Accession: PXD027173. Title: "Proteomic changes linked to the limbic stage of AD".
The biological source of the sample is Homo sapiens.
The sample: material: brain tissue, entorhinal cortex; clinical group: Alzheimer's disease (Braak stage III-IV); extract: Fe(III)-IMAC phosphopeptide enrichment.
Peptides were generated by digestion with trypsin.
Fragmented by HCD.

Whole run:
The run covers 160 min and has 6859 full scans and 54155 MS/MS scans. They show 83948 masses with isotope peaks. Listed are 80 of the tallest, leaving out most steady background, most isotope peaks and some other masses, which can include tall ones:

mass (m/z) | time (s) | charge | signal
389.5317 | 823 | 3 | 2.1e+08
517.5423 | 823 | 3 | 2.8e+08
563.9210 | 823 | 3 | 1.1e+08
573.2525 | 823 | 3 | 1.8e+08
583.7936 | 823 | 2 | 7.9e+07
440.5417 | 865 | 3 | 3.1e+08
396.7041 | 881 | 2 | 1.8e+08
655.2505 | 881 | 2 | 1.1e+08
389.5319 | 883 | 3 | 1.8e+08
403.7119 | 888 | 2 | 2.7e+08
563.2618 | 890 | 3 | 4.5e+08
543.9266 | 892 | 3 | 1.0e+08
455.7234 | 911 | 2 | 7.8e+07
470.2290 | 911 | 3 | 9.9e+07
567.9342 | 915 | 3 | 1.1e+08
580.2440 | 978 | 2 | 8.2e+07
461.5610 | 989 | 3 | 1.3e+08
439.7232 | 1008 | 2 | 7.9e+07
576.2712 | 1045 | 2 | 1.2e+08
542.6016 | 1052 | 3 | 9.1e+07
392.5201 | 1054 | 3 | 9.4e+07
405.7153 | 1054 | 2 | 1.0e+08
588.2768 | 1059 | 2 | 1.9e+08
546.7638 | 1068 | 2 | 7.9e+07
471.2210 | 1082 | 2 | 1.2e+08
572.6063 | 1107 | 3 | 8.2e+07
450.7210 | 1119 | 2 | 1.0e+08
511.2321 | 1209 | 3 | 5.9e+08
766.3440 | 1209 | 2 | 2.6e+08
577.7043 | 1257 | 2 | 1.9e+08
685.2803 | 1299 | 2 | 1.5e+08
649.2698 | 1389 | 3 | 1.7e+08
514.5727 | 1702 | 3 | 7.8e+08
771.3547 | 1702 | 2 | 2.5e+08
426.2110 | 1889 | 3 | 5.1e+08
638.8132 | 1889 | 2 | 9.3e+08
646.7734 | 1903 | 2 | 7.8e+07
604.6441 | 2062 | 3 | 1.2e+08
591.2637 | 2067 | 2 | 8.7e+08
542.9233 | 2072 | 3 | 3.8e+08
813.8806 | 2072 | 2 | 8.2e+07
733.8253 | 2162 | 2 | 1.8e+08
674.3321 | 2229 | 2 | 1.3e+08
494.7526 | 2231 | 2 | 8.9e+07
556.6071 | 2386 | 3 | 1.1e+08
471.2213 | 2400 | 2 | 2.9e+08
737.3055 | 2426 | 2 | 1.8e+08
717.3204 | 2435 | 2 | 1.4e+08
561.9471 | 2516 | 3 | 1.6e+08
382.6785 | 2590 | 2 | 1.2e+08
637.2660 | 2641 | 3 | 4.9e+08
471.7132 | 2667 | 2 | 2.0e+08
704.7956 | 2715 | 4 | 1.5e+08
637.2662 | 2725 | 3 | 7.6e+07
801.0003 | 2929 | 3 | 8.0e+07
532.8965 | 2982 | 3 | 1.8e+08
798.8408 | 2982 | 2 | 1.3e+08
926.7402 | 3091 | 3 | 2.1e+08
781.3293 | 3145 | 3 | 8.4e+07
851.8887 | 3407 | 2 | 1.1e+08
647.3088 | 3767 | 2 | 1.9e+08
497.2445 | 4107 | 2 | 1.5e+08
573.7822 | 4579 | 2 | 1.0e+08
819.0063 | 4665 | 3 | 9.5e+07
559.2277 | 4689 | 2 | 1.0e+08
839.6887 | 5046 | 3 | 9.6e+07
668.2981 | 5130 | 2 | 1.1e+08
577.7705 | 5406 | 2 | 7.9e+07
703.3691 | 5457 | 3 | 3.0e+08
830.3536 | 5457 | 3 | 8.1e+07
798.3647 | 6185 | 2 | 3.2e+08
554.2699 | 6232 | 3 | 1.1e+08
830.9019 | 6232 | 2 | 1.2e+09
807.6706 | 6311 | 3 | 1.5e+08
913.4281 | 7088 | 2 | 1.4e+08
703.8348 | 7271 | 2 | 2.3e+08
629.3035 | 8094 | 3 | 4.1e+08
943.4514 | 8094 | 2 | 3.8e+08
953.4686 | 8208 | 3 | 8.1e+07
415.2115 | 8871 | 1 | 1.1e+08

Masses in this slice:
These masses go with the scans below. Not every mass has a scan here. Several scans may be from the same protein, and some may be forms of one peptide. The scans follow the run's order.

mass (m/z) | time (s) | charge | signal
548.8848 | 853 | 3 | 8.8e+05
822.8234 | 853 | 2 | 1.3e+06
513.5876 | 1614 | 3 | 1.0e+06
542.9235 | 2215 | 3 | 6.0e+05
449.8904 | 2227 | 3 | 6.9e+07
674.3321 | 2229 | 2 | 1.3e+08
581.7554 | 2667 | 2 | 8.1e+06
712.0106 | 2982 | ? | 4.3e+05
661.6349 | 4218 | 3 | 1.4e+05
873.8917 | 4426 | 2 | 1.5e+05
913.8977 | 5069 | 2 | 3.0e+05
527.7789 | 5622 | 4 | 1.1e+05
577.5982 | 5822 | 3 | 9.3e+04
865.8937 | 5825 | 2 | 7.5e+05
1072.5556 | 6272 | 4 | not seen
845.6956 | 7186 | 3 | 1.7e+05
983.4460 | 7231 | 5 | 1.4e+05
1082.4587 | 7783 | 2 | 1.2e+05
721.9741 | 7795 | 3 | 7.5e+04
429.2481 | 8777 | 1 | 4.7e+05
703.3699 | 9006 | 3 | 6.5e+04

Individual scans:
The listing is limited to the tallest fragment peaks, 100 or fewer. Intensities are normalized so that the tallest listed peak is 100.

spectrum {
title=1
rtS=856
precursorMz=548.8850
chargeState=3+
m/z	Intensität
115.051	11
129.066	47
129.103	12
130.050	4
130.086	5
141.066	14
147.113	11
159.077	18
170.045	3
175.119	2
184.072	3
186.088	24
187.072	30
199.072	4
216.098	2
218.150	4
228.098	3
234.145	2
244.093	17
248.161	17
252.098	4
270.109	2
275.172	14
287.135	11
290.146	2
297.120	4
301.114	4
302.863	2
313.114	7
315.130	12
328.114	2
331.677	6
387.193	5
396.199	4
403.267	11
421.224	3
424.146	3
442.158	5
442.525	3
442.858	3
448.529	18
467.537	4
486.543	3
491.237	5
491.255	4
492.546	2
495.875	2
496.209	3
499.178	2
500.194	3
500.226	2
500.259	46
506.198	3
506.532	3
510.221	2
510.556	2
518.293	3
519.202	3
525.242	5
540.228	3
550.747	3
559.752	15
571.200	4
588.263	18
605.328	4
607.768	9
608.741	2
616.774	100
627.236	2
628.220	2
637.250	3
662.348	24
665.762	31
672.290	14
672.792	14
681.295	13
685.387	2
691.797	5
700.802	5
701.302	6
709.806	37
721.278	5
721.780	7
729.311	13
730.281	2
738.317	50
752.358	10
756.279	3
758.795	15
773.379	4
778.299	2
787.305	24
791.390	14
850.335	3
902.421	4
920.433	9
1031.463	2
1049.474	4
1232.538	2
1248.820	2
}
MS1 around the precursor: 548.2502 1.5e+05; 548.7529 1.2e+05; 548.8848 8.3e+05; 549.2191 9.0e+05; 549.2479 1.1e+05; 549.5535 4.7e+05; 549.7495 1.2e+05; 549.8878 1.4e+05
Proposed sequence: AGGEGGS(+79.97)EEEGSDKGAK
Match confidence: 99%
From: Neurofilament medium polypeptide (NEFM, P07197)
What each peak is:
115.051,GG internal
129.066,b2
129.103,y1-H2O
130.086,y1-NH3
147.113,y1
159.077,GE-CO internal
186.088,b3
187.072,GE internal
218.150,y2
244.093,GGE internal
275.172,y3
287.135,a4
297.120,b4-H2O
301.114,GGEG internal
315.130,b4
331.677,y7++
387.193,y8-H2O++
396.199,y8++
403.267,y4
506.198,y15+++
506.532,y15+++ isotope
518.293,y5
525.242,y10++
559.752,y11-H3PO4++
588.263,y12-H3PO4++
605.328,y6
608.741,y11++
616.774,y13-H3PO4++
627.236,b8-H3PO4
637.250,y12++
662.348,y7
665.762,y13++
681.295,y14-H3PO4++
709.806,y15-H3PO4++
721.278,y14-H2O++
721.780,y14-H2O++ isotope
730.281,y14++
738.317,y16-H3PO4++
756.279,b9-H3PO4
758.795,y15++
773.379,y8-H2O
778.299,y16-H2O++
787.305,y16++
791.390,y8
902.421,y9-H2O
920.433,y9
1031.463,y10-H2O
1049.474,y10
1232.538,y13-H3PO4

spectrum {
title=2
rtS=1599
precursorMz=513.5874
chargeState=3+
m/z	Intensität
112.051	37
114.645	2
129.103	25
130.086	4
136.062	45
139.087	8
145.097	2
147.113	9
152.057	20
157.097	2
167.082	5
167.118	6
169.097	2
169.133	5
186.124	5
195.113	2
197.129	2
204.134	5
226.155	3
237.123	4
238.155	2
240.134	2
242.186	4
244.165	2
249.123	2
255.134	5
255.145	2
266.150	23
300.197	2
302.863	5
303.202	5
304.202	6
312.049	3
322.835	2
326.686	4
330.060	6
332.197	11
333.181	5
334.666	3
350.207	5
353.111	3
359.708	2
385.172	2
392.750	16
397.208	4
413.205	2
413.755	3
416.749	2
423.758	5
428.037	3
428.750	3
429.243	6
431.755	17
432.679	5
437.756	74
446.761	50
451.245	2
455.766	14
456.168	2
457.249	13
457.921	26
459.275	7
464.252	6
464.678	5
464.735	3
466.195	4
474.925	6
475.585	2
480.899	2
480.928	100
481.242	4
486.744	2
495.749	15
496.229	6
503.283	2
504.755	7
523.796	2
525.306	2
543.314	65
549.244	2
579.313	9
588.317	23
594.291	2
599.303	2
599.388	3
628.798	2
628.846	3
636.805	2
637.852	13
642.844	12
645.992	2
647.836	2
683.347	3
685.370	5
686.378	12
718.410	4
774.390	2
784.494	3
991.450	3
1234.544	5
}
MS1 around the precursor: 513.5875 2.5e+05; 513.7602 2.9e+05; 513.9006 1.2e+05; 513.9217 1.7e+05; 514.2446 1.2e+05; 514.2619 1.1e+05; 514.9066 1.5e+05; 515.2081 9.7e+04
Proposed sequence: S(+79.97)PVEEAKSKAEVGK
Match confidence: 99%
From: Neurofilament medium polypeptide (NEFM, P07197)
What each peak is:
129.103,y1-H2O
130.086,y1-NH3
147.113,y1
167.082,b2-H3PO4
186.124,y2-H2O
204.134,y2
266.150,b3-H3PO4
303.202,y3
359.708,y7++
423.758,y8++
457.921,y13+++
459.275,y9++
480.928,parent-H3PO4+++
503.283,y5
523.796,y10++
579.313,y11-H2O++
588.317,y11++
628.846,y12-H2O++
637.852,y12++
647.836,b13-H3PO4++
686.378,y13++
718.410,y7

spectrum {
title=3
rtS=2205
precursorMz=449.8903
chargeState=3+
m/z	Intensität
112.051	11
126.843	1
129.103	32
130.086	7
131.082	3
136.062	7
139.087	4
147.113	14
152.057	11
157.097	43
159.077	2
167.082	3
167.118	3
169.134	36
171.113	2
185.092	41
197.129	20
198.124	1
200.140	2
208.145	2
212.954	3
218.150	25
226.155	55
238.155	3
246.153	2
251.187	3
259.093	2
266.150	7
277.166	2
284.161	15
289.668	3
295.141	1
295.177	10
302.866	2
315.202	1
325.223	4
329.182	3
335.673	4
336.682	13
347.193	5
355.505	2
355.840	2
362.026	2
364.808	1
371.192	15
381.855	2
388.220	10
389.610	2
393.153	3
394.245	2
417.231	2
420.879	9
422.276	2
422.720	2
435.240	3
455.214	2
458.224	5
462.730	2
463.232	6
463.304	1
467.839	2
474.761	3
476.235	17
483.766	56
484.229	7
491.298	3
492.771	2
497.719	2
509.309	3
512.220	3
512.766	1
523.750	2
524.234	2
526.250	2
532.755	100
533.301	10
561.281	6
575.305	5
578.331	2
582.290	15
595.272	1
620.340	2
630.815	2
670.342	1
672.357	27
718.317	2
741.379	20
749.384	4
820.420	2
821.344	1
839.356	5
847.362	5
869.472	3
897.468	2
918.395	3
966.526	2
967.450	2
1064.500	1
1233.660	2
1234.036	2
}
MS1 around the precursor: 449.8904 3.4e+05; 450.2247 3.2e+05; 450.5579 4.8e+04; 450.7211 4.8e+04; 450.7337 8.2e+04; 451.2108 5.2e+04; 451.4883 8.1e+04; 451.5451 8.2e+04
Proposed sequence: SPVPKS(+79.97)PVEEAK
Match confidence: 99%
From: Neurofilament medium polypeptide (NEFM, P07197)
What each peak is:
129.103,y1-H2O
130.086,y1-NH3
147.113,y1
157.097,a2
167.082,b2-H2O
169.134,PV-CO internal
185.092,b2
197.129,PV internal
200.140,y2-H2O
218.150,y2
226.155,PK internal
246.153,b5-H2O++
259.093,EE internal
266.150,b3-H2O
284.161,b3
289.668,b6-H3PO4++
325.223,VPK internal
329.182,y3-H2O
336.682,y6++
347.193,y3
355.505,y9+++
355.840,y9+++ isotope
371.192,y7-H3PO4++
393.153,PKS(+79.97) internal
417.231,parent-H3PO4+++
420.879,y11+++
422.276,PVPK internal
435.240,y8-H3PO4++
455.214,PVEE internal
458.224,y4-H2O
476.235,y4
483.766,y9-H3PO4++
484.229,y8++
491.298,b5-H2O
509.309,b5
523.750,y9-H2O++
526.250,PVEEA internal
532.755,y9++
533.301,y10-H3PO4++
575.305,y5
578.331,b6-H3PO4
582.290,y10++
630.815,y11++
672.357,y6
718.317,PKS(+79.97)PVE internal
741.379,y7-H3PO4
821.344,y7-H2O
839.356,y7
869.472,y8-H3PO4
966.526,y9-H3PO4
967.450,y8
1064.500,y9

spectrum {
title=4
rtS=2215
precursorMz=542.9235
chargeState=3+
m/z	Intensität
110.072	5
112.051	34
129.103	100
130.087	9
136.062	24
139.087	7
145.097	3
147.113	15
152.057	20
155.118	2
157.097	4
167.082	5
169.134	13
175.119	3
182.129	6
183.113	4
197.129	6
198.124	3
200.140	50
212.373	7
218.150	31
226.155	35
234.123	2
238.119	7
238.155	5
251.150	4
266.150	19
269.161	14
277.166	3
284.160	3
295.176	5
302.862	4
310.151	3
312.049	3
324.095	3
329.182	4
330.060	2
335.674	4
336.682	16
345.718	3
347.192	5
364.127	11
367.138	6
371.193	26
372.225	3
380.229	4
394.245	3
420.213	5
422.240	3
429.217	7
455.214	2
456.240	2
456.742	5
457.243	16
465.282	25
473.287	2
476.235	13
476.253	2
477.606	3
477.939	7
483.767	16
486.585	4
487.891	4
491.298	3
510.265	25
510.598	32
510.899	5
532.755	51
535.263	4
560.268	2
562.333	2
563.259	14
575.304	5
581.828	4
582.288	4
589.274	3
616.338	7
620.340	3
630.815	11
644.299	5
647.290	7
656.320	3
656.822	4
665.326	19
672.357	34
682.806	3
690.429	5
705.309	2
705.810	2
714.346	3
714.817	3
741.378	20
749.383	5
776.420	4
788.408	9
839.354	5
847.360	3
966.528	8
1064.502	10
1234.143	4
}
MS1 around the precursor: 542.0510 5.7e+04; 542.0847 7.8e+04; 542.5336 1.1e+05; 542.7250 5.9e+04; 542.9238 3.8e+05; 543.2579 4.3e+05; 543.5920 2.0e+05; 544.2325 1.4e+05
Against scan 3, the neutral mass is about 279.10 Da heavier. Recurring here: that scan's y5, y6, y6++, y7, y9, y9++, y10++ and y11++. Moved by the same mass: scan 3's b3 to 563.259 (b5 here), b5 to 788.408 (b7 here).
Proposed sequence: AKS(+79.97)PVPKS(+79.97)PVEEAK
Match confidence: 99%
From: Neurofilament medium polypeptide (NEFM, P07197)
What each peak is:
129.103,y1-H2O
130.087,y1-NH3
147.113,y1
169.134,PV-CO internal
182.129,b2-H2O
183.113,b2-NH3
197.129,PV internal
200.140,b2
218.150,y2
226.155,PK internal
269.161,b3-H3PO4
329.182,y3-H2O
336.682,y6++
345.718,b7-H3PO4++
347.192,y3
364.127,S(+79.97)PV internal
367.138,b3
371.193,y7-H3PO4++
429.217,b8-H3PO4++
455.214,PVEE internal
465.282,b5-H3PO4
476.235,y4
483.767,y9-H3PO4++
510.265,parent-H3PO4+++
510.598,parent-H3PO4+++ isotope
532.755,y9++
535.263,a5
562.333,b6-H3PO4
563.259,b5
575.304,y5
581.828,y11-H3PO4++
582.288,y10++
589.274,PVPKS(+79.97) internal
630.815,y11++
656.320,b12-H3PO4++
656.822,b12-H3PO4++ isotope
665.326,y12-H3PO4++
672.357,y6
690.429,b7-H3PO4
705.309,b12++
705.810,b12++ isotope
741.378,y7-H3PO4
788.408,b7
839.354,y7
966.528,y9-H3PO4
1064.502,y9

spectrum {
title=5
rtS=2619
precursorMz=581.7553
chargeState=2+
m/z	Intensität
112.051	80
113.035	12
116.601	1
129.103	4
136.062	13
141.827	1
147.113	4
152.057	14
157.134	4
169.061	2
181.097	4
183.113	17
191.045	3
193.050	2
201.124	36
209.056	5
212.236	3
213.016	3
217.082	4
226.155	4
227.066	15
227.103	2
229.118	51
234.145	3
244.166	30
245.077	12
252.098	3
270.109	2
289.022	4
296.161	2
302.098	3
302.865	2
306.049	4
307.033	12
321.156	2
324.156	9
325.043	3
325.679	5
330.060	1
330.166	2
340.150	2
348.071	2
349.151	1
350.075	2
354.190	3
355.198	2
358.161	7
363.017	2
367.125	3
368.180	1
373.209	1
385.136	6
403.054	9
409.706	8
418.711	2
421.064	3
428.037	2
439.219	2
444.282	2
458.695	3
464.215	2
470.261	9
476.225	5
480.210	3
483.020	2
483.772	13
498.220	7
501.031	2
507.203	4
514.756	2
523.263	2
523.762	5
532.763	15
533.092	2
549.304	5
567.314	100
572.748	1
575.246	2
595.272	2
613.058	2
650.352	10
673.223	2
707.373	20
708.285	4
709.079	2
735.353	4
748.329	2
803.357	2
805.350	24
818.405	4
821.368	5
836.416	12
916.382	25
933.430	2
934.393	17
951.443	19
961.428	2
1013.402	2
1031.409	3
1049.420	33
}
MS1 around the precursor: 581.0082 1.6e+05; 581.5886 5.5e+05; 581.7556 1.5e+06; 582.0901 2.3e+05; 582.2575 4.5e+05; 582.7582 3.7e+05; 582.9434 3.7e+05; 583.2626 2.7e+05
Proposed sequence: LDEGT(+79.97)PPEPK
Match confidence: 99%
From: Talin-2 (TLN2, Q9Y4G6)
What each peak is:
129.103,y1-H2O
147.113,y1
201.124,a2
217.082,DE-CO internal
226.155,y2-H2O
227.066,DE-H2O internal
227.103,PE internal
229.118,b2
244.166,y2
245.077,DE internal
302.098,DEG internal
324.156,PPE internal
325.679,y6-H3PO4++
330.166,a3
340.150,b3-H2O
354.190,y7-H3PO4++
355.198,y3-H2O
358.161,b3
373.209,y3
418.711,y8-H3PO4++
458.695,y8-H2O++
470.261,y4
476.225,y9-H3PO4++
498.220,b5-H3PO4
532.763,parent-H3PO4++
549.304,y5-H2O
567.314,y5
572.748,parent-H2O++
595.272,b6-H3PO4
650.352,y6-H3PO4
707.373,y7-H3PO4
748.329,y6
805.350,y7
821.368,b8-H3PO4
836.416,y8-H3PO4
916.382,y8-H2O
934.393,y8
951.443,y9-H3PO4
1031.409,y9-H2O
1049.420,y9

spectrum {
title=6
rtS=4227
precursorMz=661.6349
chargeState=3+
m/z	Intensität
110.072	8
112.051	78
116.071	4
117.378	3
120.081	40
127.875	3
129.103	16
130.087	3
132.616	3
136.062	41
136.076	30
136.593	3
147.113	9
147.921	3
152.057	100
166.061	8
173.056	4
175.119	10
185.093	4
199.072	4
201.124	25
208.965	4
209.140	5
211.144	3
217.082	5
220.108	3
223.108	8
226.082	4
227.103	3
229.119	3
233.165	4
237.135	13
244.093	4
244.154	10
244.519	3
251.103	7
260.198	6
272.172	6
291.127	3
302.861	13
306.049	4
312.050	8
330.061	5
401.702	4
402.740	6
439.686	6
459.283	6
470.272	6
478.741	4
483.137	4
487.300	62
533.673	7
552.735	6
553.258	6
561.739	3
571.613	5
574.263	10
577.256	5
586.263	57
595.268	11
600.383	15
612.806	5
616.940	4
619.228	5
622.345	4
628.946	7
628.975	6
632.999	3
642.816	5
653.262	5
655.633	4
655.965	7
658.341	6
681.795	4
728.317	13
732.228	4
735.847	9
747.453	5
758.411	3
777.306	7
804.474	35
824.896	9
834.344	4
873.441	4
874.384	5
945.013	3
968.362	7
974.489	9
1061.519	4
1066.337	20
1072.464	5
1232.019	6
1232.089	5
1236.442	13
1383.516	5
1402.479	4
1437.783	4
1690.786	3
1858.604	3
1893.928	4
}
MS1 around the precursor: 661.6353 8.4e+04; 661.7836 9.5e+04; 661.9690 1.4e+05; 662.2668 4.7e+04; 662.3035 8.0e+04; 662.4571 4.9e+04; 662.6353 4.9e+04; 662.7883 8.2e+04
Proposed sequence: VHS(+79.97)DSETDDIGFIPSKR
Match confidence: 65%
Alternative assignments: VHSDS(+79.97)ETDDIGFIPSKR (confidence 15%); VHSDSET(+79.97)DDIGFIPSKR (confidence 10%)
Positional isomers that this scan does not fully resolve.
From: Disks large homolog 4 (DLG4, P78352)
What each peak is, assuming the first:
110.072,Imm-H
120.081,Imm-F
175.119,y1
209.140,a2
237.135,b2
244.154,y4++
402.740,y7++
459.283,y8++
470.272,y4-NH3
487.300,y4
533.673,b9++
600.383,y5
628.975,parent-H3PO4+++
655.633,parent-H2O+++
655.965,parent-NH3+++
747.453,y6
804.474,y7
824.896,y15-H3PO4++
968.362,b9-H3PO4
1066.337,b9
1236.442,b11
1383.516,b12

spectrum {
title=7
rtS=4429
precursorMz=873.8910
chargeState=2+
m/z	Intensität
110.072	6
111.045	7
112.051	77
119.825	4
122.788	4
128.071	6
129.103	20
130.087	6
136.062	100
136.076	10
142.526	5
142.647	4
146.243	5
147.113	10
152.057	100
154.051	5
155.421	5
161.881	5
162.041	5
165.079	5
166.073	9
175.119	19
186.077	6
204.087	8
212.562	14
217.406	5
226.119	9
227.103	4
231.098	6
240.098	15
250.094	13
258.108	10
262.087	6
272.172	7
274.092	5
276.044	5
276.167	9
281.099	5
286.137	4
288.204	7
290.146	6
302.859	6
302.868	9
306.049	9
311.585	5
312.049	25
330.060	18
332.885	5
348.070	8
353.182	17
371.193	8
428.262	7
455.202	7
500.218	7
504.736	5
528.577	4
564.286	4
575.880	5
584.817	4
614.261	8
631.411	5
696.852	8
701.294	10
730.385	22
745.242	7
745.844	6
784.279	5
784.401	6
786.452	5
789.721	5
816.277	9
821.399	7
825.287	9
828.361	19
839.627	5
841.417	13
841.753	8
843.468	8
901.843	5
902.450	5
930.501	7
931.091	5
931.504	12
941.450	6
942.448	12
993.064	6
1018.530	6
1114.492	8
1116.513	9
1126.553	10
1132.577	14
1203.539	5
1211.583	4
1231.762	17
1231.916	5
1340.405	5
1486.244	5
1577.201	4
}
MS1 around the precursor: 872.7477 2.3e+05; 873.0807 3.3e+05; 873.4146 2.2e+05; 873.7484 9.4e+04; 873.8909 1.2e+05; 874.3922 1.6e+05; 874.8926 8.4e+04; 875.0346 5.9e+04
Proposed sequence: EQLM(+15.99)NSSLGSGTAS(+79.97)LR
Match confidence: 95%
From: Disks large homolog 4 (DLG4, P78352)
What each peak is:
175.119,y1
240.098,b2-H2O
258.108,b2
288.204,y2
353.182,b3-H2O
371.193,b3
428.262,y4-H3PO4
455.202,y3
500.218,b4-H2O
614.261,b5-H2O
701.294,b6-H2O
730.385,y8-H3PO4
828.361,y8
843.468,y9-H3PO4
930.501,y10-H3PO4
941.450,y9
1203.539,b12-H2O

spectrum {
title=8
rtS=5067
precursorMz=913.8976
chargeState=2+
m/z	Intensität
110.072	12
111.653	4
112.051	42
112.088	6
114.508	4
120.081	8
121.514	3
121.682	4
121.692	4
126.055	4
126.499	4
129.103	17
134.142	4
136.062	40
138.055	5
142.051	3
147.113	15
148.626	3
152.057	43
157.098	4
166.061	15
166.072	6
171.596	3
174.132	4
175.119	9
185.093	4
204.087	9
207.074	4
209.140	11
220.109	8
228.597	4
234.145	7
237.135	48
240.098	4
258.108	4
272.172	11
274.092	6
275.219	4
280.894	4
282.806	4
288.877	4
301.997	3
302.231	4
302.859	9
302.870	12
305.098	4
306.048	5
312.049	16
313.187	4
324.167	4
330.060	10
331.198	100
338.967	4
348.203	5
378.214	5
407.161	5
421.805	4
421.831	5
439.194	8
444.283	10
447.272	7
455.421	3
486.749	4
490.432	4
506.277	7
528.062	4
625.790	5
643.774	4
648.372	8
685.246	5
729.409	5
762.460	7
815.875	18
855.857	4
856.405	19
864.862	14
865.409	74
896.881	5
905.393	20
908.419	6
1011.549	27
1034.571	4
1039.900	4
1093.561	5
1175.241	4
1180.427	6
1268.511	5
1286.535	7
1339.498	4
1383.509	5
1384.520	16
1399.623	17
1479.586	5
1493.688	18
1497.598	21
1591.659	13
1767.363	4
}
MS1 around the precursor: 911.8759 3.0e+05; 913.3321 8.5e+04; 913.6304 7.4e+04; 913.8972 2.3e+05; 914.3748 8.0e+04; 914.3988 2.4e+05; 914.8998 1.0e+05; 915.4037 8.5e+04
Proposed sequence: VHSDS(+79.97)ETDDIGFIPSK
Match confidence: 50%
Alternative assignments: VHSDSET(+79.97)DDIGFIPSK (confidence 45%)
Positional isomers that this scan does not fully resolve.
From: Disks large homolog 4 (DLG4, P78352)
What each peak is, assuming the first:
110.072,Imm-H
120.081,Imm-F
129.103,y1-H2O
147.113,y1
209.140,a2
234.145,y2
237.135,b2
313.187,y3-H2O
324.167,b3
331.198,y3
439.194,b4
444.283,y4
648.372,y6
855.857,y15-NH3++
1383.509,b12

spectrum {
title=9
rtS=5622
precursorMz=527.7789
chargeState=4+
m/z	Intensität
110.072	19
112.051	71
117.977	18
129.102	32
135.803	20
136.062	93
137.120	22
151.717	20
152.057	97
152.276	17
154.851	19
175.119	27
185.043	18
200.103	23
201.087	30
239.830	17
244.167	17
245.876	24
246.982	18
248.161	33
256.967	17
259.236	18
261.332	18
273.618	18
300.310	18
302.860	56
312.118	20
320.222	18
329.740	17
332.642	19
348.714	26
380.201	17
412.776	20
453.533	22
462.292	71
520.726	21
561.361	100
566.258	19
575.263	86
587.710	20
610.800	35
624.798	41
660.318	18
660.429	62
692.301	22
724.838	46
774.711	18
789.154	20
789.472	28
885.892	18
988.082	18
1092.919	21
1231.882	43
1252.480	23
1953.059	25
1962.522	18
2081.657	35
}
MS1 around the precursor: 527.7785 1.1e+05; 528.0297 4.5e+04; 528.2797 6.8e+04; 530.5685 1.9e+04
Proposed sequence: KAES(+79.97)PVKEEAVAEVVTITK
Match confidence: 90%
From: Neurofilament medium polypeptide (NEFM, P07197)
What each peak is:
129.102,y1-H2O
248.161,y2
462.292,y4
561.361,y5
566.258,b10-H2O++
575.263,b10++
624.798,b11++
660.318,b12++
660.429,y6
692.301,b6
724.838,b13++
789.472,y7

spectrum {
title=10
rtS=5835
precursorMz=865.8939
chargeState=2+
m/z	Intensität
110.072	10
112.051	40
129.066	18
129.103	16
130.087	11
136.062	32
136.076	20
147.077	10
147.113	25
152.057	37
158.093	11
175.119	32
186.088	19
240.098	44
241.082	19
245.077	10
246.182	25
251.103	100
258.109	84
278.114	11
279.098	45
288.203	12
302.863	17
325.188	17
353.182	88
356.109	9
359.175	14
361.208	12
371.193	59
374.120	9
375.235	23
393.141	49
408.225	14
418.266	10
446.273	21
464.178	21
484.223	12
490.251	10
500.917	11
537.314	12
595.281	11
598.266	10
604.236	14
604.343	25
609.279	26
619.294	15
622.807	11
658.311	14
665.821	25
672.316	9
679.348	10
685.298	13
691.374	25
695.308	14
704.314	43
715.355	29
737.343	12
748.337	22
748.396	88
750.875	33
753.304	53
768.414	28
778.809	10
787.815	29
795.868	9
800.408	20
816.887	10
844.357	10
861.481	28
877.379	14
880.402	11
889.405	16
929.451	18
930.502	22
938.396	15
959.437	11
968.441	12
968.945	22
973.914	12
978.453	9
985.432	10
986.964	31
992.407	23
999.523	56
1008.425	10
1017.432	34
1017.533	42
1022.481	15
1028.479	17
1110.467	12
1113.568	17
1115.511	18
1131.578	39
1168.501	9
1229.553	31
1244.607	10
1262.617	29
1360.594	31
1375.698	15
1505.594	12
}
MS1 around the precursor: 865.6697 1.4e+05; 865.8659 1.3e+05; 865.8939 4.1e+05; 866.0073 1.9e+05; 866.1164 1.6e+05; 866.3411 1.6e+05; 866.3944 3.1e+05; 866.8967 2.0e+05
Relative to scan 7, this peptide measures about 15.99 Da lighter. Recurring here: that scan's b2, b3, y1 and y2.
Proposed sequence: EQLMNSS(+79.97)LGSGTASLR
Match confidence: 99%
From: Disks large homolog 4 (DLG4, P78352)
What each peak is:
158.093,y1-NH3
175.119,y1
240.098,b2-H2O
241.082,b2-NH3
258.109,b2
288.203,y2
353.182,b3-H2O
359.175,LMN internal
371.193,b3
375.235,y3
446.273,y4
484.223,b4-H2O
598.266,b5-H2O
604.343,y6
685.298,b6-H2O
691.374,y7
737.343,y14++
748.396,y8
861.481,y9
930.502,y10-H3PO4
1017.533,y11-H3PO4
1028.479,y10
1115.511,y11
1131.578,y12-H3PO4
1229.553,y12
1262.617,y13-H3PO4
1360.594,y13
1375.698,y14-H3PO4

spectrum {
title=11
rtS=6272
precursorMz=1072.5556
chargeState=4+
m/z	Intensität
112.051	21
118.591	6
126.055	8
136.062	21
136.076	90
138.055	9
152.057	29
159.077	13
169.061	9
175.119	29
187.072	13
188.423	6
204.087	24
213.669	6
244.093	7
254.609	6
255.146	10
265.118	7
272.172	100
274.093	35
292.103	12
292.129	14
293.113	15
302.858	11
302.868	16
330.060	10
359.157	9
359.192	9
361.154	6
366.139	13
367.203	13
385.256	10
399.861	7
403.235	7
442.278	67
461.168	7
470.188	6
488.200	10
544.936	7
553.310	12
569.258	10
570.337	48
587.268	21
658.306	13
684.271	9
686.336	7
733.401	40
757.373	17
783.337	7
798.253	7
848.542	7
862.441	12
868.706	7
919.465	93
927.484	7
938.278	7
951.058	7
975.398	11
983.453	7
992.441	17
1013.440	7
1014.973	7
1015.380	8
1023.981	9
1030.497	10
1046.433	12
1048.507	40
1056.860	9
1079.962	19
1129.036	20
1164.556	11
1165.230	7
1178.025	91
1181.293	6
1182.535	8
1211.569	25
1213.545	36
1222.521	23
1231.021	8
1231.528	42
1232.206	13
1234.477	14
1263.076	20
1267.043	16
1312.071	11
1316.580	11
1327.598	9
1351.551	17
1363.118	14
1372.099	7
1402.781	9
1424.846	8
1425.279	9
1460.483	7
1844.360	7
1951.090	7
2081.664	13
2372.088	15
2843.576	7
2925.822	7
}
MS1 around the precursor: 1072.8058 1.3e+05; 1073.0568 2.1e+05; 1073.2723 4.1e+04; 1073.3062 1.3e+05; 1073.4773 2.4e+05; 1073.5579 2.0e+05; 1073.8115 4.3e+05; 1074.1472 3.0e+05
Proposed sequence: no reliable match

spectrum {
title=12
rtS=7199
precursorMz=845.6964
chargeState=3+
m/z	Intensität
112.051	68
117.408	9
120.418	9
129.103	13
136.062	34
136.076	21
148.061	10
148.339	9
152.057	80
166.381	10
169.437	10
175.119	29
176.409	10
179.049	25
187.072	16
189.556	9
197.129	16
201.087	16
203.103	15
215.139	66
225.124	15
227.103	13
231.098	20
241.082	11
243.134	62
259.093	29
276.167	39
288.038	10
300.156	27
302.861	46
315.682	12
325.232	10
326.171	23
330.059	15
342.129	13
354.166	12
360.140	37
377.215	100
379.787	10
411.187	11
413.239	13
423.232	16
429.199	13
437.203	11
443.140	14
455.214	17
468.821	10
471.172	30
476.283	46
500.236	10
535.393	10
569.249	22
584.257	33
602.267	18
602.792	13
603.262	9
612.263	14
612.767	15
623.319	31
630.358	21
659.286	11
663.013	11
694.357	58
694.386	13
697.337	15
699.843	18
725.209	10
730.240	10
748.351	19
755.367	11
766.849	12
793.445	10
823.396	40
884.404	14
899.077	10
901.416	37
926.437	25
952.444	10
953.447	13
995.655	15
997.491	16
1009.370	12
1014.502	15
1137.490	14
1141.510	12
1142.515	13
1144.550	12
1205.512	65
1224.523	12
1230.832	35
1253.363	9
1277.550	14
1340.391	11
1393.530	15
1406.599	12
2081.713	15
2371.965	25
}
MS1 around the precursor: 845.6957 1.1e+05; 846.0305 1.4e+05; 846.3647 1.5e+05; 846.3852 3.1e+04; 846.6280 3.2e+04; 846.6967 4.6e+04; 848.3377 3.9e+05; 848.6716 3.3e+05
Proposed sequence: ELTEELGELEASS(+79.97)DEEAM(+15.99)VTTR
Match confidence: 65%
Alternative assignments: ELTEELGELEAS(+79.97)SDEEAM(+15.99)VTTR (confidence 35%)
Positional isomers that this scan does not fully resolve.
From: Isoform 5 of Ankyrin-2 (ANK2, Q01484-7)
What each peak is, assuming the first:
175.119,y1
215.139,a2
225.124,b2-H2O
243.134,b2
276.167,y2
300.156,ELG internal
326.171,b3-H2O
342.129,TEE-H2O internal
360.140,TEE internal
377.215,y3
413.239,LGEL internal
429.199,EELG internal
455.214,b4-H2O
476.283,y4
584.257,b5-H2O
602.267,b5
612.263,y11-H3PO4++
612.767,y11-H3PO4++ isotope
623.319,y5
630.358,y6-CH4SO
694.357,y6
697.337,b6-H2O
823.396,y7
901.416,b8
952.444,y8
1014.502,b9

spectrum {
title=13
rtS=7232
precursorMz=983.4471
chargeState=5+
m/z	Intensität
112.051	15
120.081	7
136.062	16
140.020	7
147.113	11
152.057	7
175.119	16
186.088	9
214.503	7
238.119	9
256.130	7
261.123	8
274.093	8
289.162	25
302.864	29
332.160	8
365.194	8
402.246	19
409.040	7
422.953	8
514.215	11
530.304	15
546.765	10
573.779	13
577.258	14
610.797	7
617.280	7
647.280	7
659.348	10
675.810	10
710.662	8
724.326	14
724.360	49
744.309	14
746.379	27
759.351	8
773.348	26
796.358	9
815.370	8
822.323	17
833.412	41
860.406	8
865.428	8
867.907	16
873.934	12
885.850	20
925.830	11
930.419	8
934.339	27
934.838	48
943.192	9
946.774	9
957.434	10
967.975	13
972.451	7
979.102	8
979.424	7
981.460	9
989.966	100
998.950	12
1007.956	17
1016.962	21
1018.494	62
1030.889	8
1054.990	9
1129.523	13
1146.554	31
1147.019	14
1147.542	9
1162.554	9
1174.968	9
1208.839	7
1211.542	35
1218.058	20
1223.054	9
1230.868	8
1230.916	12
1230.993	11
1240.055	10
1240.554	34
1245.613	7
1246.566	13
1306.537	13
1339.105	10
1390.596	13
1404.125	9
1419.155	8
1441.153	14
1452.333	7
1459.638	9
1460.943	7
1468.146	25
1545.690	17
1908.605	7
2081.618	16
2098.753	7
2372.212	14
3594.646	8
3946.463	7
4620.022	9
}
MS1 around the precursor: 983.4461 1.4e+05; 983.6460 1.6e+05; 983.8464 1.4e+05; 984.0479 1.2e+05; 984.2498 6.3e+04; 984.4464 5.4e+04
Proposed sequence: unidentified

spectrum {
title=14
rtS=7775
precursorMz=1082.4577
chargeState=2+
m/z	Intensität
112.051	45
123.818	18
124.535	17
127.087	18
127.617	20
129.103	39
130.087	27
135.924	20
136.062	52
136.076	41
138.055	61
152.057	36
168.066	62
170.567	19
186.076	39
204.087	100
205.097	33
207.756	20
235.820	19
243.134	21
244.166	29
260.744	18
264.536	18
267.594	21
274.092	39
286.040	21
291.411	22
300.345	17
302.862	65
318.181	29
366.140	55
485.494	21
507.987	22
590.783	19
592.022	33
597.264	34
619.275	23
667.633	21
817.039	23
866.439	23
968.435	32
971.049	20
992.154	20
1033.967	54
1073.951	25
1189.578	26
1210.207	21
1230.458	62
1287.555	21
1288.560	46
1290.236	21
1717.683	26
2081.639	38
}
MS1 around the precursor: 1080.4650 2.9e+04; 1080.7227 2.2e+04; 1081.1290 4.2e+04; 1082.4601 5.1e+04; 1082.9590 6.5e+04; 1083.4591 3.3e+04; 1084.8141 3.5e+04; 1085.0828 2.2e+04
Proposed sequence: FGLEGDEESTMLEESVS(+79.97)PK
Match confidence: 70%
Alternative assignments: FGLEGDEESTMLEES(+79.97)VSPK (confidence 20%)
Positional isomers that this scan does not fully resolve.
From: Talin-2 (TLN2, Q9Y4G6)
What each peak is, assuming the first:
129.103,y1-H2O
130.087,y1-NH3
205.097,b2
244.166,y2
318.181,b3
597.264,y5
619.275,b6
968.435,y8
1073.951,parent-NH3++
1189.578,y11-H3PO4
1287.555,y11
1717.683,y15

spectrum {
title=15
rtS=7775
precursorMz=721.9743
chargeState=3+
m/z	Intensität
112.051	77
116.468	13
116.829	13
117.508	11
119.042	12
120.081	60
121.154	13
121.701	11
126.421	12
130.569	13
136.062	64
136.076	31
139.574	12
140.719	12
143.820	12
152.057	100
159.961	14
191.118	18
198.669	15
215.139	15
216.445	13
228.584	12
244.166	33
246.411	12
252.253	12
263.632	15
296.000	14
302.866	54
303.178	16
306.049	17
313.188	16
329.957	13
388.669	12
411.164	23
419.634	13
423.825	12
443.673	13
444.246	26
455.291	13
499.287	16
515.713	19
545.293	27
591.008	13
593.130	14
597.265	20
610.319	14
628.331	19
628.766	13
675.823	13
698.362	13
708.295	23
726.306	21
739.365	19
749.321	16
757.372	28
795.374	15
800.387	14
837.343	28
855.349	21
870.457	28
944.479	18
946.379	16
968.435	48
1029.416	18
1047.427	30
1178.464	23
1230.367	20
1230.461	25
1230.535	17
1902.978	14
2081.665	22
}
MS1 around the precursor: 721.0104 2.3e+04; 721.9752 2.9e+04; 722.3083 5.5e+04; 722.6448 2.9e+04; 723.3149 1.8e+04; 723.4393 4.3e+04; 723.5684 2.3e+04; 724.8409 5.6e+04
Proposed sequence: FGLEGDEESTMLEESVS(+79.97)PK
Match confidence: 90%
From: Talin-2 (TLN2, Q9Y4G6)
What each peak is:
120.081,Imm-F
244.166,y2
313.188,y3-H3PO4
411.164,y3
499.287,y5-H3PO4
597.265,y5
628.331,y6-H3PO4
708.295,y6-H2O
726.306,y6
757.372,y7-H3PO4
837.343,y7-H2O
855.349,y7
870.457,y8-H3PO4
946.379,b9-H2O
968.435,y8
1047.427,b10-H2O
1178.464,b11-H2O

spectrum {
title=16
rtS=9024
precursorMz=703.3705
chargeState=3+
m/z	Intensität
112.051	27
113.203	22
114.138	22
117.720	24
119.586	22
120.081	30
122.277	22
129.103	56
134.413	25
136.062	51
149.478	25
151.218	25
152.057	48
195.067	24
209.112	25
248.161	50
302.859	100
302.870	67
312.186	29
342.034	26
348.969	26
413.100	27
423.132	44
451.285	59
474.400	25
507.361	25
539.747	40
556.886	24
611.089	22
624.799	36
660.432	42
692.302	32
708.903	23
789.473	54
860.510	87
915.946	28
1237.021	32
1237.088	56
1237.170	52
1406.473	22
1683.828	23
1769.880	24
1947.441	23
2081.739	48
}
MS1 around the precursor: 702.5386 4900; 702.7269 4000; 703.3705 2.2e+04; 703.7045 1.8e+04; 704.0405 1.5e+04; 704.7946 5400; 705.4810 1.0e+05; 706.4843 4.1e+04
The same neutral mass as scan 9, at another charge, but 57 min later. Recurring here: that scan's b6, b11++, y2, y6 and y7.
Proposed sequence: KAES(+79.97)PVKEEAVAEVVTITK
Match confidence: 90%
From: Neurofilament medium polypeptide (NEFM, P07197)
What each peak is:
129.103,y1-H2O
248.161,y2
539.747,b9++
624.799,b11++
660.432,y6
692.302,b6
708.903,y13++
789.473,y7
860.510,y8

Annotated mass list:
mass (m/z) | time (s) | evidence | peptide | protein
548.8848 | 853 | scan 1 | AGGEGGS(+79.97)EEEGSDKGAK | NEFM
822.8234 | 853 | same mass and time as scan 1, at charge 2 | AGGEGGS(+79.97)EEEGSDKGAK | NEFM
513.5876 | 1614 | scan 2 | S(+79.97)PVEEAKSKAEVGK | NEFM
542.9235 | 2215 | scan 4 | AKS(+79.97)PVPKS(+79.97)PVEEAK | NEFM
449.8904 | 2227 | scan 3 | SPVPKS(+79.97)PVEEAK | NEFM
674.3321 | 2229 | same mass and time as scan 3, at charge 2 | SPVPKS(+79.97)PVEEAK | NEFM
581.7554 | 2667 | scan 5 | LDEGT(+79.97)PPEPK | TLN2
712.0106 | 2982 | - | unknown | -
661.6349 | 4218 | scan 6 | VHS(+79.97)DSETDDIGFIPSKR (site uncertain) | DLG4
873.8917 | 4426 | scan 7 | EQLM(+15.99)NSSLGSGTAS(+79.97)LR | DLG4
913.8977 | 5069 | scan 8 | VHSDS(+79.97)ETDDIGFIPSK (site uncertain) | DLG4
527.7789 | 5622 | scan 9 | KAES(+79.97)PVKEEAVAEVVTITK | NEFM
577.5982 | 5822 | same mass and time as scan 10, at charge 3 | EQLMNSS(+79.97)LGSGTASLR | DLG4
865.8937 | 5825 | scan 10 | EQLMNSS(+79.97)LGSGTASLR | DLG4
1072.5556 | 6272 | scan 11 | unknown | -
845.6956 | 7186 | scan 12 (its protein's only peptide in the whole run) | ELTEELGELEASS(+79.97)DEEAM(+15.99)VTTR (site uncertain) | ANK2 (rests on one peptide)
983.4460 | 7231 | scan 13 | unknown | -
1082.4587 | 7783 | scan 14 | FGLEGDEESTMLEESVS(+79.97)PK (site uncertain) | TLN2
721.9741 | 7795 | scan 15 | FGLEGDEESTMLEESVS(+79.97)PK | TLN2
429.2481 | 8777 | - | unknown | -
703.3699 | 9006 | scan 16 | KAES(+79.97)PVKEEAVAEVVTITK | NEFM

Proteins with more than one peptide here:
- Scans 1, 2, 3, 4, 9 and 16: 5 peptides of Neurofilament medium polypeptide (NEFM, P07197). These scans cover residues 678-698, 733-751 and 777-793 of its 916 residues.
- Scans 5, 14 and 15: 2 peptides of Talin-2 (TLN2, Q9Y4G6). These scans cover residues 412-430 and 1839-1848 of its 2542 residues.
- Scans 6, 7, 8 and 10: 3 peptides of Disks large homolog 4 (DLG4, P78352). These scans cover residues 409-424 and 476-492 of its 724 residues.